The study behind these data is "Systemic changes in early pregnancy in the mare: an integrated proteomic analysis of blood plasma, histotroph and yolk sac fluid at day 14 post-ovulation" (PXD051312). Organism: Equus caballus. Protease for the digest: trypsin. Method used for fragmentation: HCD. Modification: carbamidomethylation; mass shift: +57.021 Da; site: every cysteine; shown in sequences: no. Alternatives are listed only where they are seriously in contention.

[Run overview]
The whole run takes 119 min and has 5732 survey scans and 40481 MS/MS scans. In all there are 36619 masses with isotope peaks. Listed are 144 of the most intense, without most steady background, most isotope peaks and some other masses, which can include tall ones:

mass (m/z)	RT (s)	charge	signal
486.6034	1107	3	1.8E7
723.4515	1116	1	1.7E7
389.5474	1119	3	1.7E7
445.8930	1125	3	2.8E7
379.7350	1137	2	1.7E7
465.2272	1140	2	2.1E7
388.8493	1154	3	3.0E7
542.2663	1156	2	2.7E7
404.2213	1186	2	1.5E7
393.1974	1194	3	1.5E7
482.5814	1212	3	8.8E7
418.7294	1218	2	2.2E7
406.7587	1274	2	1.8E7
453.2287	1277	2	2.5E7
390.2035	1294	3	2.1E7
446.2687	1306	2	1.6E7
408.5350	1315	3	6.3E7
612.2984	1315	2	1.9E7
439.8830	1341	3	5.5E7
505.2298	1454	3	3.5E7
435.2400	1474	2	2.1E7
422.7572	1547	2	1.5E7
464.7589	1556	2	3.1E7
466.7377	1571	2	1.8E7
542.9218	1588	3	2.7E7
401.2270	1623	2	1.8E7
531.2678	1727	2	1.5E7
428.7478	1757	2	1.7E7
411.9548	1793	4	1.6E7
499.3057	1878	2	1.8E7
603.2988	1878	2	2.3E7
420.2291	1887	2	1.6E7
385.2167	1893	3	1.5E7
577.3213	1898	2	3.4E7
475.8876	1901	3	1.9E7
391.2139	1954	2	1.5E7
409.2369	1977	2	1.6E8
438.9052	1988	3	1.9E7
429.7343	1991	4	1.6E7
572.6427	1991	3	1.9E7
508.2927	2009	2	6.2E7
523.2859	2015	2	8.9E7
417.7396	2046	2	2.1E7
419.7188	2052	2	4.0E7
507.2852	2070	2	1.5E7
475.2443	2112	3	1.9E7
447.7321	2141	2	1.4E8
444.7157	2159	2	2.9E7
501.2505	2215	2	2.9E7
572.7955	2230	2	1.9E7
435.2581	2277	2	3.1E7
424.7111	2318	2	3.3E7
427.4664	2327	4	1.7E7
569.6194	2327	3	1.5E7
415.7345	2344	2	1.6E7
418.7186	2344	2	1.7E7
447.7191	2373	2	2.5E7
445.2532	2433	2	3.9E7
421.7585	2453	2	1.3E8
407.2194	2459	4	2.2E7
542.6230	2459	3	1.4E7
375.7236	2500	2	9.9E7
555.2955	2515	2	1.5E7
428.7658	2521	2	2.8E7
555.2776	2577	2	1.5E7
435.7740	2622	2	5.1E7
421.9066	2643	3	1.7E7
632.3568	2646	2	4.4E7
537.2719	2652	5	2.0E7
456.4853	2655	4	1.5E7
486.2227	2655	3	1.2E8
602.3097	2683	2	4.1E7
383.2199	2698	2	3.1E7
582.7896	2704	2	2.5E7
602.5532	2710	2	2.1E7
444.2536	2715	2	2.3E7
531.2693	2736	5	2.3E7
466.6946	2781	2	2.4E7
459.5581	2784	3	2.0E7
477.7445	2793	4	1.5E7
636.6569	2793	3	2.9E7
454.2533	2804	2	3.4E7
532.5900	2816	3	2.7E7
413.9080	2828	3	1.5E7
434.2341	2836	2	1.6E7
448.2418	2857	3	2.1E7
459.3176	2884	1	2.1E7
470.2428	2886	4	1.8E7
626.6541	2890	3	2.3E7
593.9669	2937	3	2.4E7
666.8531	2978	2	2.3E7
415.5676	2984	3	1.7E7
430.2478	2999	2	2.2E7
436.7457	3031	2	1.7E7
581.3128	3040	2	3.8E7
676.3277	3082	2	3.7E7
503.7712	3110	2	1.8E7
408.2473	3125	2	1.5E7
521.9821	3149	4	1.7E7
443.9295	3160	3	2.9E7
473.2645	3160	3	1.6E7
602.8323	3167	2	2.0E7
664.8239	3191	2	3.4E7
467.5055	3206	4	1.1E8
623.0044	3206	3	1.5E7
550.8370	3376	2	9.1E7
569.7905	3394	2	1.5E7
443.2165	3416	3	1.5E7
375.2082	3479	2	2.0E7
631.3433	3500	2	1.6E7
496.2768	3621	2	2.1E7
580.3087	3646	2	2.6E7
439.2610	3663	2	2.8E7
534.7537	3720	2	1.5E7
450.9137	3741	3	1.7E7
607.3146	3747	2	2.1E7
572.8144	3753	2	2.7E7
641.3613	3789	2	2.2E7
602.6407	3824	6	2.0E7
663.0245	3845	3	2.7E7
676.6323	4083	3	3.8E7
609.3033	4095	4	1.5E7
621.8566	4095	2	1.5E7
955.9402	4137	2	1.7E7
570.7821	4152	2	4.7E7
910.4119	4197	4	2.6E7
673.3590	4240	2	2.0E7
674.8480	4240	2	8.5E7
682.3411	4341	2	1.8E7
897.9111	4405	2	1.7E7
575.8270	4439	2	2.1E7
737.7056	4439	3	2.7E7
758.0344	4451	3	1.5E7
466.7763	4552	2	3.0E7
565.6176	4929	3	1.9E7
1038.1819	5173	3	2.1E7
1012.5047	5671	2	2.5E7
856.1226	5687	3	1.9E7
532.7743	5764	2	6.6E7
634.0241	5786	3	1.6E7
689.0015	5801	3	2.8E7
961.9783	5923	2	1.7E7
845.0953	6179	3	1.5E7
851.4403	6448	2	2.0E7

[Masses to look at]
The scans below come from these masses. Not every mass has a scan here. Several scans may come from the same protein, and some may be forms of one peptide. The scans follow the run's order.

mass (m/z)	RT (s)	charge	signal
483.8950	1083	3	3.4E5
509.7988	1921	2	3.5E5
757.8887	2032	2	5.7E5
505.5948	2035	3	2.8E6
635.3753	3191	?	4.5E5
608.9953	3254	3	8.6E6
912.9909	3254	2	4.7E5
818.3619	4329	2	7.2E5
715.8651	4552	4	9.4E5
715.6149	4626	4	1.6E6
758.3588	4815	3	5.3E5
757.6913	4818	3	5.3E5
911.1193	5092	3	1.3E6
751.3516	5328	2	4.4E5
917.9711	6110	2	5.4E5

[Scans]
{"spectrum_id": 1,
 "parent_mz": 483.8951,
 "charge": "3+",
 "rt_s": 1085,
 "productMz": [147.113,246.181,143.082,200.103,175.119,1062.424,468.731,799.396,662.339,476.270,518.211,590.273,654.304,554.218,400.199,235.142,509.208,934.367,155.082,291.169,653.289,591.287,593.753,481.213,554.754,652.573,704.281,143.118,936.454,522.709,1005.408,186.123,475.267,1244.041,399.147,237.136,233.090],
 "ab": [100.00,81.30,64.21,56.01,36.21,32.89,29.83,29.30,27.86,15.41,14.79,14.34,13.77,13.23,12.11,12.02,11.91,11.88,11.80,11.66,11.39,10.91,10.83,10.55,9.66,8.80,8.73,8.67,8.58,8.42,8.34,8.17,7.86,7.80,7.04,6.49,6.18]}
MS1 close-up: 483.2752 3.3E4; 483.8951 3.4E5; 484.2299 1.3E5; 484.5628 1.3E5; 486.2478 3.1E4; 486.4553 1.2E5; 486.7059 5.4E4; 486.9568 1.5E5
Marked peaks:
y1	147.113
y2	246.181
y4	476.270
y6	662.339
y7	799.396
y7++	400.199
y8	936.454
y8++	468.731
y10++	554.754
y11++	590.273
y13++	654.304
b2	143.082
b3	200.103
b13-H2O++	593.753
Ranking:
#1 AAGAAGDHHADTEVK 0.99
From: peptidylprolyl isomerase (FKBP4, A0A3Q2HX27)

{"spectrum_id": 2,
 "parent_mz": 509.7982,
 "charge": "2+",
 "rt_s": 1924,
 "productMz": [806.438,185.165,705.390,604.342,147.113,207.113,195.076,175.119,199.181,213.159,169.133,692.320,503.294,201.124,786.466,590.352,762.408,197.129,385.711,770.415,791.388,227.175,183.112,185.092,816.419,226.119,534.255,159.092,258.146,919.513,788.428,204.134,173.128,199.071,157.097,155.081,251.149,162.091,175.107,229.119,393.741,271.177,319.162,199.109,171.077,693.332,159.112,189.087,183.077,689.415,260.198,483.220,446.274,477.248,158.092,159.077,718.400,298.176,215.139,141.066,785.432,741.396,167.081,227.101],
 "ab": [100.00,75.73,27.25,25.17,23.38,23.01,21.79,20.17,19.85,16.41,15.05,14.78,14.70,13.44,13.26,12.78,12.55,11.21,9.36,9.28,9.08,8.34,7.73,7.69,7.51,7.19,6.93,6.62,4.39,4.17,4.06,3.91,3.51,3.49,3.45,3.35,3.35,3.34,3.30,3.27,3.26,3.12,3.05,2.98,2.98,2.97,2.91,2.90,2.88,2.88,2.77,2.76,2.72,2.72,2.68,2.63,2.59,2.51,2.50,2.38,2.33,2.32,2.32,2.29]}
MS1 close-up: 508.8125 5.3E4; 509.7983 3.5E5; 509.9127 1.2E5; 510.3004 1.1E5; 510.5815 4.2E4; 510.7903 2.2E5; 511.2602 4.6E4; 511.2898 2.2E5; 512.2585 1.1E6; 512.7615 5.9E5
Marked peaks:
y1	175.119
y4	446.274
y5	503.294
y6	604.342
y7	705.390
y8	806.438
b2	213.159
y1-NH3	158.092
y2-NH3	271.177
y8-H2O	788.428
a2	185.165
internal-TG-H2O	141.066
internal-TG	159.077
internal-IT-H2O	197.129
internal-IT	215.139
Ranking:
#1 VITTTGSAIR 0.99
From: Placenta-expressed transcript 1 protein (PLET1, A0A3Q2HZL6)

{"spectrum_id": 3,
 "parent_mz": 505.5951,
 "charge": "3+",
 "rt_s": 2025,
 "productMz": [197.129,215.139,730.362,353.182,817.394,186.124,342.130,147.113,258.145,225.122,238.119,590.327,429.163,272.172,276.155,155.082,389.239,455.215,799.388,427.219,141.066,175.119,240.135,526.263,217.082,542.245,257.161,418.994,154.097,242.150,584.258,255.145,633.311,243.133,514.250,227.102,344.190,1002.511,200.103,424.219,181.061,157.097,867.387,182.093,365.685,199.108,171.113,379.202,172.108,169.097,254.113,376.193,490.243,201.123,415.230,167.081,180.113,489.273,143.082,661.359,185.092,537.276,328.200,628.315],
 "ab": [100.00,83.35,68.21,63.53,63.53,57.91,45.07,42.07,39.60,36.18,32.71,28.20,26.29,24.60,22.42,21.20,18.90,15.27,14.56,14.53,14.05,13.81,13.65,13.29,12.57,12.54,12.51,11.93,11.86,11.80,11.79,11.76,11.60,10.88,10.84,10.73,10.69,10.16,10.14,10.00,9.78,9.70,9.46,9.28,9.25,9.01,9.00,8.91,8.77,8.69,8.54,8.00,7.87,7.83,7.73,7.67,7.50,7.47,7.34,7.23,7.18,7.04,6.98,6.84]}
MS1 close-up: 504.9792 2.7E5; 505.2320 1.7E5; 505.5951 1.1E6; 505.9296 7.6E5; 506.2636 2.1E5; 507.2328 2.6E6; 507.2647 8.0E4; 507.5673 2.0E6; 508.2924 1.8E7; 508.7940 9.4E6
Marked peaks:
y1	147.113
y2	276.155
y3	389.239
y5	633.311
y6	730.362
y6++	365.685
y7	817.394
y9	1002.511
y10++	537.276
b2	243.133
y2-H2O	258.145
y7-H2O	799.388
y12-NH3++	628.315
b2-H2O	225.122
b3-H2O	353.182
b4-H2O	424.219
a2	215.139
internal-AA	143.082
internal-SP-CO	157.097
internal-SP-H2O	167.081
internal-QA-CO	172.108
internal-SP	185.092
internal-GK	186.124
internal-PE-CO	199.108
internal-QA	200.103
internal-PE	227.102
internal-LQ	242.150
internal-AGK	257.161
internal-AAGK	328.200
internal-PED	342.130
internal-AGKS	344.190
internal-SPED	429.163
internal-PEDI	455.215
internal-PEDIE	584.258
Ranking:
#1 ELQAAGKSPEDIEK 0.99
From: Glucose-6-phosphate isomerase (GPI, A0A9L0SXU9)

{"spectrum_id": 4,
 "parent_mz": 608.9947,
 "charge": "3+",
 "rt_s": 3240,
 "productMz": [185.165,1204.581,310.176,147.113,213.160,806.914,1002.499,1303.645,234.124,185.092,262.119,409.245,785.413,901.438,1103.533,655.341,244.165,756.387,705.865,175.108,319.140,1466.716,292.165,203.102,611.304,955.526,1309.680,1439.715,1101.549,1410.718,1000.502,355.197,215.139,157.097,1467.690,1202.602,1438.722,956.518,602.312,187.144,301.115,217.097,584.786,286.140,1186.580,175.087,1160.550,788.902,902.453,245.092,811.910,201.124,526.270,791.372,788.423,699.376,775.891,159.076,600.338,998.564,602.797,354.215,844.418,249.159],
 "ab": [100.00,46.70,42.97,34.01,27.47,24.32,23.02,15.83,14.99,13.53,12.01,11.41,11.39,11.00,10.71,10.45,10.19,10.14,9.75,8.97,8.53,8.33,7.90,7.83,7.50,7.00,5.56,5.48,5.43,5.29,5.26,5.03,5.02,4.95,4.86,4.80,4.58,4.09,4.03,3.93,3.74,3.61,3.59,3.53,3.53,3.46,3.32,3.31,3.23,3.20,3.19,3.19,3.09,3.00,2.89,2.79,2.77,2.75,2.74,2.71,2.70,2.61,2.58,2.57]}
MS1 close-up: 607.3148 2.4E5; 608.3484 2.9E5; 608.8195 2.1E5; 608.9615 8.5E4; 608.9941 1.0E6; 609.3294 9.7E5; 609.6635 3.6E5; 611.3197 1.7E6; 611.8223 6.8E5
Compared with scan 2, the neutral mass is about 806.38 Da heavier. Recurring here: scan 2's b2. Shifted by that mass: that scan's y5 to 1309.680 (y12 here), y6 to 1410.718 (y13 here).
Marked peaks:
y1	147.113
y2	310.176
y3	409.245
y5	611.304
y12	1309.680
y12++	655.341
y13	1410.718
y13++	705.865
y14++	756.387
y15++	806.914
b2	213.160
y2-H2O	292.165
a2	185.165
internal-TG	159.076
internal-TT-CO	175.108
internal-TT-H2O	185.092
internal-IT-CO	187.144
internal-TT	203.102
internal-IT	215.139
Ranking:
#1 VITTTGSAIRVDSDVYK 0.99
From: Placenta-expressed transcript 1 protein (PLET1, A0A3Q2HZL6)

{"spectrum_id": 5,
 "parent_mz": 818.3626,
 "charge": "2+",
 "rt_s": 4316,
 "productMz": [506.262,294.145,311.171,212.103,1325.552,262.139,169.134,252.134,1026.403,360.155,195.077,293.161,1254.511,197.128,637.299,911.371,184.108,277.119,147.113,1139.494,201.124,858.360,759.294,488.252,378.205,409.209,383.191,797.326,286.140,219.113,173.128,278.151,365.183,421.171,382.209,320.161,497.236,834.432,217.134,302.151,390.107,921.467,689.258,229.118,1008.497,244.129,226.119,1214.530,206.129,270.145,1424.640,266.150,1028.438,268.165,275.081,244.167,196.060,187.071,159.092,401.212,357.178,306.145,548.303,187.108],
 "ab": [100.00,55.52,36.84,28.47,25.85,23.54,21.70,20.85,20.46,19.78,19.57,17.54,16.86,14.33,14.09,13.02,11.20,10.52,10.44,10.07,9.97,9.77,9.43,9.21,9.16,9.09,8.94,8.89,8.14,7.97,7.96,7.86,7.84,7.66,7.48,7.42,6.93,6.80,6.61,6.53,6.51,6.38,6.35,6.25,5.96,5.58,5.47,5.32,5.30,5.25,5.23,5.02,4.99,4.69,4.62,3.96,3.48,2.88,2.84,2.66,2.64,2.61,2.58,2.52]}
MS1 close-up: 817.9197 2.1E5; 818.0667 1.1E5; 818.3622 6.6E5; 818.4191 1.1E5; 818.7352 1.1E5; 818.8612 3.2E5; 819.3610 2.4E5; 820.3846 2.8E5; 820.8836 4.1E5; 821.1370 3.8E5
Marked peaks:
y1	147.113
y2	262.139
y3	409.209
y4	506.262
y5	637.299
y6	797.326
y7	911.371
y8	1026.403
y9	1139.494
y10	1254.511
y11	1325.552
b2	212.103
b3	311.171
b4	382.209
b5	497.236
y2-H2O	244.129
y4-H2O	488.252
b2-NH3	195.077
b3-H2O	293.161
b3-NH3	294.145
b4-NH3	365.183
a2	184.108
internal-PV-CO	169.134
internal-AD	187.071
internal-PV	197.128
internal-DI-CO	201.124
internal-DI	229.118
internal-PVA	268.165
internal-NC	275.081
internal-VAD	286.140
internal-PFD	360.155
internal-PVAD	383.191
internal-DNC	390.107
Ranking:
#1 NPVADIDNCMPFDK 0.99
From: Placenta-expressed transcript 1 protein (PLET1, A0A3Q2HZL6)

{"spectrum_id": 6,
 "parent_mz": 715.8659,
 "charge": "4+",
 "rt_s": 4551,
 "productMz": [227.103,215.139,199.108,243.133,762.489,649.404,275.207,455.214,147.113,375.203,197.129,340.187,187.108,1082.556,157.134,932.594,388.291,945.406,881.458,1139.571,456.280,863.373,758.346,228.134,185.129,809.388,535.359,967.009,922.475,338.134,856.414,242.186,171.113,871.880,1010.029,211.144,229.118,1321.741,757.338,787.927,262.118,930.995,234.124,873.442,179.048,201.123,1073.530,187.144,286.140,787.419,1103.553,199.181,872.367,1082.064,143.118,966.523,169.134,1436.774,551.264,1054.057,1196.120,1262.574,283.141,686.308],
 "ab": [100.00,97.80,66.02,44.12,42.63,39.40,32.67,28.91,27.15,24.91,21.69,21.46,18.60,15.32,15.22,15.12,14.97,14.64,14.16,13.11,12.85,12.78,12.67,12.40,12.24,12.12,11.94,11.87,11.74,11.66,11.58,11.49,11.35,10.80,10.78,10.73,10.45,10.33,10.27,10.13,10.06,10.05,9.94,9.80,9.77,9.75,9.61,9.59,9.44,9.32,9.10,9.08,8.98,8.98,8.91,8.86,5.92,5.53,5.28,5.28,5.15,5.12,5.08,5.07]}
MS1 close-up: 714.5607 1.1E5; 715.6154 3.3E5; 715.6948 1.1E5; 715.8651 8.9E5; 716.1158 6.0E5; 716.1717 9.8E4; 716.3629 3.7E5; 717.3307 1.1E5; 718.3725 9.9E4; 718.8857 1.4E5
Marked peaks:
y1	147.113
y2	275.207
y3	388.291
y4	535.359
y5	649.404
y6	762.489
y8	932.594
y12	1321.741
y13	1436.774
y14++	787.419
y16++	881.458
y17++	930.995
y18++	966.523
y19++	1010.029
y21++	1082.064
y22++	1139.571
y23++	1196.120
b2	243.133
b3	340.187
y17-NH3++	922.475
y21-NH3++	1073.530
a2	215.139
internal-AV-CO	143.118
internal-AV	171.113
internal-EP-CO	199.108
internal-VT	201.123
internal-EP	227.103
internal-IN	228.134
internal-LD	229.118
internal-NF-CO	234.124
internal-IK	242.186
internal-NF	262.118
internal-LDG	286.140
internal-INF	375.203
internal-PELD	455.214
y14++ 13C	787.927
Ranking:
#1 IEPELDGSSAVTSHDSSTNGLINFIKK picked at isotope +1 0.99
From: Glucose-6-phosphate isomerase (GPI, A0A9L0SXU9)

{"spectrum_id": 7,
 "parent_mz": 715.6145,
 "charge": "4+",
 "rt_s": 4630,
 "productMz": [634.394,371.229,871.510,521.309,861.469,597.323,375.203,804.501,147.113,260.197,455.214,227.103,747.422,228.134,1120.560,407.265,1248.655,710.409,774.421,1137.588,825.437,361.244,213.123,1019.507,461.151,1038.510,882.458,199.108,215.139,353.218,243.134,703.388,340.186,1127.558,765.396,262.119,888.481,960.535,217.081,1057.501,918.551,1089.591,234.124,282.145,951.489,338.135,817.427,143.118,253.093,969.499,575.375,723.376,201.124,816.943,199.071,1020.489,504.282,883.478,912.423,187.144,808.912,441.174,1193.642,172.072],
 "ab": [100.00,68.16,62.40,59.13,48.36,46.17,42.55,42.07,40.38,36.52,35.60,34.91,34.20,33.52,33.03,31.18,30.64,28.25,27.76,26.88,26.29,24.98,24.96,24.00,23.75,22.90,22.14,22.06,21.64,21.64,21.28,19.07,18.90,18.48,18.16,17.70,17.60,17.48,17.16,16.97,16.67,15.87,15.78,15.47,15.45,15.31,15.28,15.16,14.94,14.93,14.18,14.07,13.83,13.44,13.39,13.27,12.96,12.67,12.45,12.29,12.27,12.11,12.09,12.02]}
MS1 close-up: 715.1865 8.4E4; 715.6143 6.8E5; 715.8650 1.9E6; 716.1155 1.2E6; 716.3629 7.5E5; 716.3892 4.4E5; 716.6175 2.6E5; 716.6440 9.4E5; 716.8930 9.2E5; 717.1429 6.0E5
Marked peaks:
y1	147.113
y2	260.197
y3	407.265
y4	521.309
y5	634.394
y7	804.501
y8	918.551
y13++	723.376
b3	371.229
b5	597.323
b6	710.409
b7	825.437
b8	882.458
b11	1127.558
y4-NH3	504.282
y10-NH3	1089.591
b3-H2O	353.218
b10-H2O	1038.510
b18-NH3++	912.423
internal-NG	172.072
internal-EP-CO	199.108
internal-VT	201.124
internal-IE-CO	215.139
internal-EP	227.103
internal-IN	228.134
internal-NF-CO	234.124
internal-IE	243.134
internal-HD	253.093
internal-NF	262.119
internal-IEP	340.186
internal-INF	375.203
internal-TSHD	441.174
internal-PELD	455.214
Ranking:
#1 KIEPELDGSSAVTSHDSSTNGLINFIK 0.99
From: Glucose-6-phosphate isomerase (GPI, A0A9L0SXU9)

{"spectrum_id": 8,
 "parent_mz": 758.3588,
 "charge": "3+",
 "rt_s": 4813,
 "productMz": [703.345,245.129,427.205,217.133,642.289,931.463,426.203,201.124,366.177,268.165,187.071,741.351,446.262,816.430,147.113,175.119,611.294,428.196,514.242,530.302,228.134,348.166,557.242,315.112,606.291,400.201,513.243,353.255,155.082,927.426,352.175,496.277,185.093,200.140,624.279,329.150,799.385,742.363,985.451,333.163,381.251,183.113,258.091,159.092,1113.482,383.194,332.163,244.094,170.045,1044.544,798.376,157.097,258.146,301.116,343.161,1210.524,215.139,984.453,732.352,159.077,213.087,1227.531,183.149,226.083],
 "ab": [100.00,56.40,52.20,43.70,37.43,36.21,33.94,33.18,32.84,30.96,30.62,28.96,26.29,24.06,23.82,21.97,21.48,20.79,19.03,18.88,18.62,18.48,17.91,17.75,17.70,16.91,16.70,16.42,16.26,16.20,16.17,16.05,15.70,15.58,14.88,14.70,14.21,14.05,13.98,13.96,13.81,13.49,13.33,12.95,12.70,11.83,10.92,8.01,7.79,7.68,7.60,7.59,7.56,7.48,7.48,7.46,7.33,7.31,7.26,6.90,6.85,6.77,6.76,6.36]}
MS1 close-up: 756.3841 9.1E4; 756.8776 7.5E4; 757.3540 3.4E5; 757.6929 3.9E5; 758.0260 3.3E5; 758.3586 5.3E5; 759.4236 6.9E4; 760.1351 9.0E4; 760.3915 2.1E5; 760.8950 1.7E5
Marked peaks:
y1	147.113
y4	446.262
y5	606.291
y6	703.345
y6++	352.175
y7	816.430
y8	931.463
y9	1044.544
b3	366.177
b4	513.243
b5	642.289
b6	741.351
b7	798.376
b8	927.426
b9	984.453
b10	1113.482
b10++	557.242
b11	1227.531
y2-H2O	258.146
y7-NH3++	400.201
b3-H2O	348.166
b5-H2O	624.279
b11-NH3	1210.524
a2	201.124
internal-VG	157.097
internal-GE-CO	159.077
internal-GE	187.071
internal-NL-CO	200.140
internal-EN-H2O	226.083
internal-NL	228.134
internal-EN	244.094
internal-PC	258.091
internal-GEN	301.116
internal-PCG	315.112
internal-NLD	343.161
internal-LPCG	428.196
b4 13C	514.242
b7 13C	799.385
b9 13C	985.451
Ranking:
#1 EVHFEVGEGENLDLPCGLEK picked at isotope +2 0.99
From: peptidylprolyl isomerase (FKBP4, A0A3Q2HX27)

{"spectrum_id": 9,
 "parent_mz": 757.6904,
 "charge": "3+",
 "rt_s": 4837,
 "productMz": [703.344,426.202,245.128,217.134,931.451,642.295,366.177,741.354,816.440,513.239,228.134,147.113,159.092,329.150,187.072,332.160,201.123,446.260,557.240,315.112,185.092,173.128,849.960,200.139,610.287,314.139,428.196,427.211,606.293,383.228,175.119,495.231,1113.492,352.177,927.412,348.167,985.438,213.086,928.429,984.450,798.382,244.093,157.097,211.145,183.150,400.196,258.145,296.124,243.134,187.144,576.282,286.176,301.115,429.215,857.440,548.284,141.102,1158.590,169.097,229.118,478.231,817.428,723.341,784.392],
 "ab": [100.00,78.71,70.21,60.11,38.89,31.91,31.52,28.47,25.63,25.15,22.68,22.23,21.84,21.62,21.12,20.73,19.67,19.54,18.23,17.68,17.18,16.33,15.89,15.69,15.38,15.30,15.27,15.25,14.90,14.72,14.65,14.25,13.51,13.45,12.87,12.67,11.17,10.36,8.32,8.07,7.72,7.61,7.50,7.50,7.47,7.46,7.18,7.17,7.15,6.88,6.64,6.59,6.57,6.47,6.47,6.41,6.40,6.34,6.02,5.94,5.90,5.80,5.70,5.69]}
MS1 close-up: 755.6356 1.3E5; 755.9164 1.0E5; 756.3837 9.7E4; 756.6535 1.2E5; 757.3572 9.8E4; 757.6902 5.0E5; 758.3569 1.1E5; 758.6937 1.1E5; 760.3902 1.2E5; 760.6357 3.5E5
Marked peaks:
y1	147.113
y4	446.260
y5	606.293
y6	703.344
y6++	352.177
y7	816.440
y8	931.451
y10	1158.590
b2	229.118
b3	366.177
b4	513.239
b5	642.295
b6	741.354
b7	798.382
b8	927.412
b9	984.450
b10	1113.492
b10++	557.240
y2-H2O	258.145
b3-H2O	348.167
b4-H2O	495.231
b6-H2O	723.341
a2	201.123
internal-VG	157.097
internal-LP-CO	183.150
internal-GE	187.072
internal-NL-CO	200.139
internal-LP	211.145
internal-NL	228.134
internal-LE	243.134
internal-EN	244.093
internal-GEN	301.115
internal-PCG	315.112
internal-LPCG	428.196
Ranking:
#1 EVHFEVGEGENLDLPCGLEK 0.99
From: peptidylprolyl isomerase (FKBP4, A0A3Q2HX27)

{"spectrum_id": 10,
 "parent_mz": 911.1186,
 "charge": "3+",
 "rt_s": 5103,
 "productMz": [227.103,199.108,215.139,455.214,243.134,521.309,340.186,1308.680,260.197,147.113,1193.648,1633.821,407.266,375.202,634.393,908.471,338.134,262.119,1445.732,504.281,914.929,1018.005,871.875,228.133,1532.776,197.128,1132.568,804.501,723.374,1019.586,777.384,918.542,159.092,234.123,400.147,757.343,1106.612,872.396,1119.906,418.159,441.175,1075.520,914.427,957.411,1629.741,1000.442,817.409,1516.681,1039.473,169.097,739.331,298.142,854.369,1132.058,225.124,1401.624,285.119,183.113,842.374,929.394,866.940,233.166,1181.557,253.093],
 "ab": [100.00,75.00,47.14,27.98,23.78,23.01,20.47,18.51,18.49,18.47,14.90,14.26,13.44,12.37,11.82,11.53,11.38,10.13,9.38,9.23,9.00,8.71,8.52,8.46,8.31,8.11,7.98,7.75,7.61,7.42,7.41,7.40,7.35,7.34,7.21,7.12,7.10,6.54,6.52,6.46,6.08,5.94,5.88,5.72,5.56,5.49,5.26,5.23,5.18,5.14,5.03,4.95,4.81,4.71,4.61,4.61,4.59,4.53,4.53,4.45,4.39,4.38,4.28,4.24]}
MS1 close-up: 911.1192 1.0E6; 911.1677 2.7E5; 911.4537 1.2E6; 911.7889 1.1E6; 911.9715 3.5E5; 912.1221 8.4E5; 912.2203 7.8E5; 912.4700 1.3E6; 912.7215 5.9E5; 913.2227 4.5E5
Compared with scan 7, this peptide measures about 128.09 Da lighter. Shared peaks include scan 7's y1, y2, y3, y4, y5, y7, y8 and y13++. Moved by the same mass: that scan's b3 to 243.134 (b2 here).
Marked peaks:
y1	147.113
y2	260.197
y3	407.266
y4	521.309
y5	634.393
y7	804.501
y8	918.542
y9	1019.586
y10	1106.612
y11	1193.648
y12	1308.680
y13	1445.732
y13++	723.374
y14	1532.776
y15	1633.821
y15++	817.409
y16++	866.940
y20++	1018.005
y21++	1075.520
y22++	1132.058
b2	243.134
b3	340.186
y4-NH3	504.281
b2-H2O	225.124
b12-H2O	1181.557
a2	215.139
internal-EP-CO	199.108
internal-EP	227.103
internal-IN	228.133
internal-NF-CO	234.123
internal-HD	253.093
internal-NF	262.119
internal-INF	375.202
internal-TSHD	441.175
internal-PELD	455.214
y22++ 13C	1132.568
Ranking:
#1 IEPELDGSSAVTSHDSSTNGLINFIK 0.99
From: Glucose-6-phosphate isomerase (GPI, A0A9L0SXU9)

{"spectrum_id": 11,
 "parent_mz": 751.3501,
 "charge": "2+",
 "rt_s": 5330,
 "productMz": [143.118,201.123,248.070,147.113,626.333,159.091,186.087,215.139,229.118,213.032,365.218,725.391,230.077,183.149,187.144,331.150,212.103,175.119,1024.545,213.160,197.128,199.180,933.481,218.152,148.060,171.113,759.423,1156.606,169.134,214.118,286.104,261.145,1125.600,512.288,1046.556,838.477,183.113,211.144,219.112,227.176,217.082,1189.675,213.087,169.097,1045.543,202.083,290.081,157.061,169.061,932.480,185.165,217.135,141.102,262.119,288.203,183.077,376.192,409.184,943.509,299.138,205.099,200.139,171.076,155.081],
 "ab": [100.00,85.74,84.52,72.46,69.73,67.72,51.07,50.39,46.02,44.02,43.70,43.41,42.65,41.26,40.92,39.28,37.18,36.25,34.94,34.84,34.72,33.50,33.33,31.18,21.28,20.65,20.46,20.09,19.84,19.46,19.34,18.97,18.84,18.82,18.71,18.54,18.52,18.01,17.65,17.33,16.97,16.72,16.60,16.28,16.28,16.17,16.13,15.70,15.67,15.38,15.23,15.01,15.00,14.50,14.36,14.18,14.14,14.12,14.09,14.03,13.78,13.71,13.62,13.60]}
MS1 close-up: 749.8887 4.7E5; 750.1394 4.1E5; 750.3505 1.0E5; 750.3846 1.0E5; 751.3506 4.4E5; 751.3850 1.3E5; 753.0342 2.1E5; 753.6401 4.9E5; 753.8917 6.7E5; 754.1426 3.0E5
Marked peaks:
y1	147.113
y2	218.152
y3	365.218
y4	512.288
y5	626.333
y6	725.391
y7	838.477
y9	1024.545
y10	1125.600
b2	248.070
y2-H2O	200.139
y2-NH3	201.123
internal-NFF	409.184
Ranking:
#1 SCETDALVNFFAK 0.99
From: SEC24 homolog D, COPII coat complex component (SEC24D, A0A5F5PRG7)

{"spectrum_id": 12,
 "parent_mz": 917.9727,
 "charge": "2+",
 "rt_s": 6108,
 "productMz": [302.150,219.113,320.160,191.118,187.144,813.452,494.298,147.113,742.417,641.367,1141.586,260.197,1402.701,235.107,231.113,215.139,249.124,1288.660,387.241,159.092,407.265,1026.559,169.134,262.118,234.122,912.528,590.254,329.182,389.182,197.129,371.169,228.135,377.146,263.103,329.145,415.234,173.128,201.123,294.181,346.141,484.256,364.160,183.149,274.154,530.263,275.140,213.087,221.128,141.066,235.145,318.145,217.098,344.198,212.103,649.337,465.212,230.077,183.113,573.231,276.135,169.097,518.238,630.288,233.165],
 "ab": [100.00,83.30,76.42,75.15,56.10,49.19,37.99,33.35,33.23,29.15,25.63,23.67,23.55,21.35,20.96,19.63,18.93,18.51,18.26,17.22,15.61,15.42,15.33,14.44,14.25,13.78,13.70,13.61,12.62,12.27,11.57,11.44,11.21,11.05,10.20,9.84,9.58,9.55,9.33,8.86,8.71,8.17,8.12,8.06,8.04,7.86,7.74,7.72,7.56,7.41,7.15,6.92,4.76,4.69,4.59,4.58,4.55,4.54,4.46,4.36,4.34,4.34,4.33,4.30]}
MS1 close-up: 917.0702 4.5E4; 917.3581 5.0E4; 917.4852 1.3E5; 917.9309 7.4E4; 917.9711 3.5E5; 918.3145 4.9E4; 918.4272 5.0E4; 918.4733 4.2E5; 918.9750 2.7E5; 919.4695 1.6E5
Marked peaks:
y1	147.113
y2	260.197
y3	407.265
y4	494.298
y5	641.367
y6	742.417
y7	813.452
y8	912.528
y9	1026.559
y10	1141.586
y11	1288.660
y12	1402.701
b2	219.113
b3	320.160
b3-H2O	302.150
b4-H2O	415.234
b5-NH3	530.263
a2	191.118
internal-TI-CO	187.144
internal-TI-H2O	197.129
internal-TI	215.139
internal-FS-H2O	217.098
internal-FT-CO	221.128
internal-IN	228.135
internal-DN	230.077
internal-FT-H2O	231.113
internal-NF-CO	234.122
internal-FS	235.107
internal-FT	249.124
internal-NF	262.118
internal-FD	263.103
internal-DNV	329.145
internal-TIN	329.182
internal-NFD	377.146
Ranking:
#1 AFTINFDNVATFSFLK 0.99
From: Placenta-expressed transcript 1 protein (PLET1, A0A3Q2HZL6)

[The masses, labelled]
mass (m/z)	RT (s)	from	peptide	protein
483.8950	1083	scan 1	AAGAAGDHHADTEVK	FKBP4
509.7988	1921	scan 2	VITTTGSAIR	PLET1
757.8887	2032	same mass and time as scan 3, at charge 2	ELQAAGKSPEDIEK	GPI
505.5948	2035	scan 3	ELQAAGKSPEDIEK	GPI
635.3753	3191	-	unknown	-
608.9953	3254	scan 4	VITTTGSAIRVDSDVYK	PLET1
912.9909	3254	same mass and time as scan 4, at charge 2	VITTTGSAIRVDSDVYK	PLET1
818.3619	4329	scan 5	NPVADIDNCMPFDK	PLET1
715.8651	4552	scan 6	IEPELDGSSAVTSHDSSTNGLINFIKK picked at isotope +1	GPI
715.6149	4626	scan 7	KIEPELDGSSAVTSHDSSTNGLINFIK	GPI
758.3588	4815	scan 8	EVHFEVGEGENLDLPCGLEK picked at isotope +2	FKBP4
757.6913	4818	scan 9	EVHFEVGEGENLDLPCGLEK	FKBP4
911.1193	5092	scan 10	IEPELDGSSAVTSHDSSTNGLINFIK	GPI
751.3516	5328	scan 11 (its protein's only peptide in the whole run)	SCETDALVNFFAK	SEC24D (rests on one peptide)
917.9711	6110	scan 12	AFTINFDNVATFSFLK	PLET1

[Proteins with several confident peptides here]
- Scans 1, 8 and 9: 2 peptides of peptidylprolyl isomerase (FKBP4, A0A3Q2HX27). These scans cover residues 187-206 and 427-441 of its 463 residues.
- Scans 2, 4, 5 and 12: 4 peptides of Placenta-expressed transcript 1 protein (PLET1, A0A3Q2HZL6). These scans cover residues 25-55 and 130-145 of its 240 residues.
- Scans 3, 6, 7 and 10: 4 peptides of Glucose-6-phosphate isomerase (GPI, A0A9L0SXU9). These scans cover residues 536-549 and 612-639 of its 646 residues.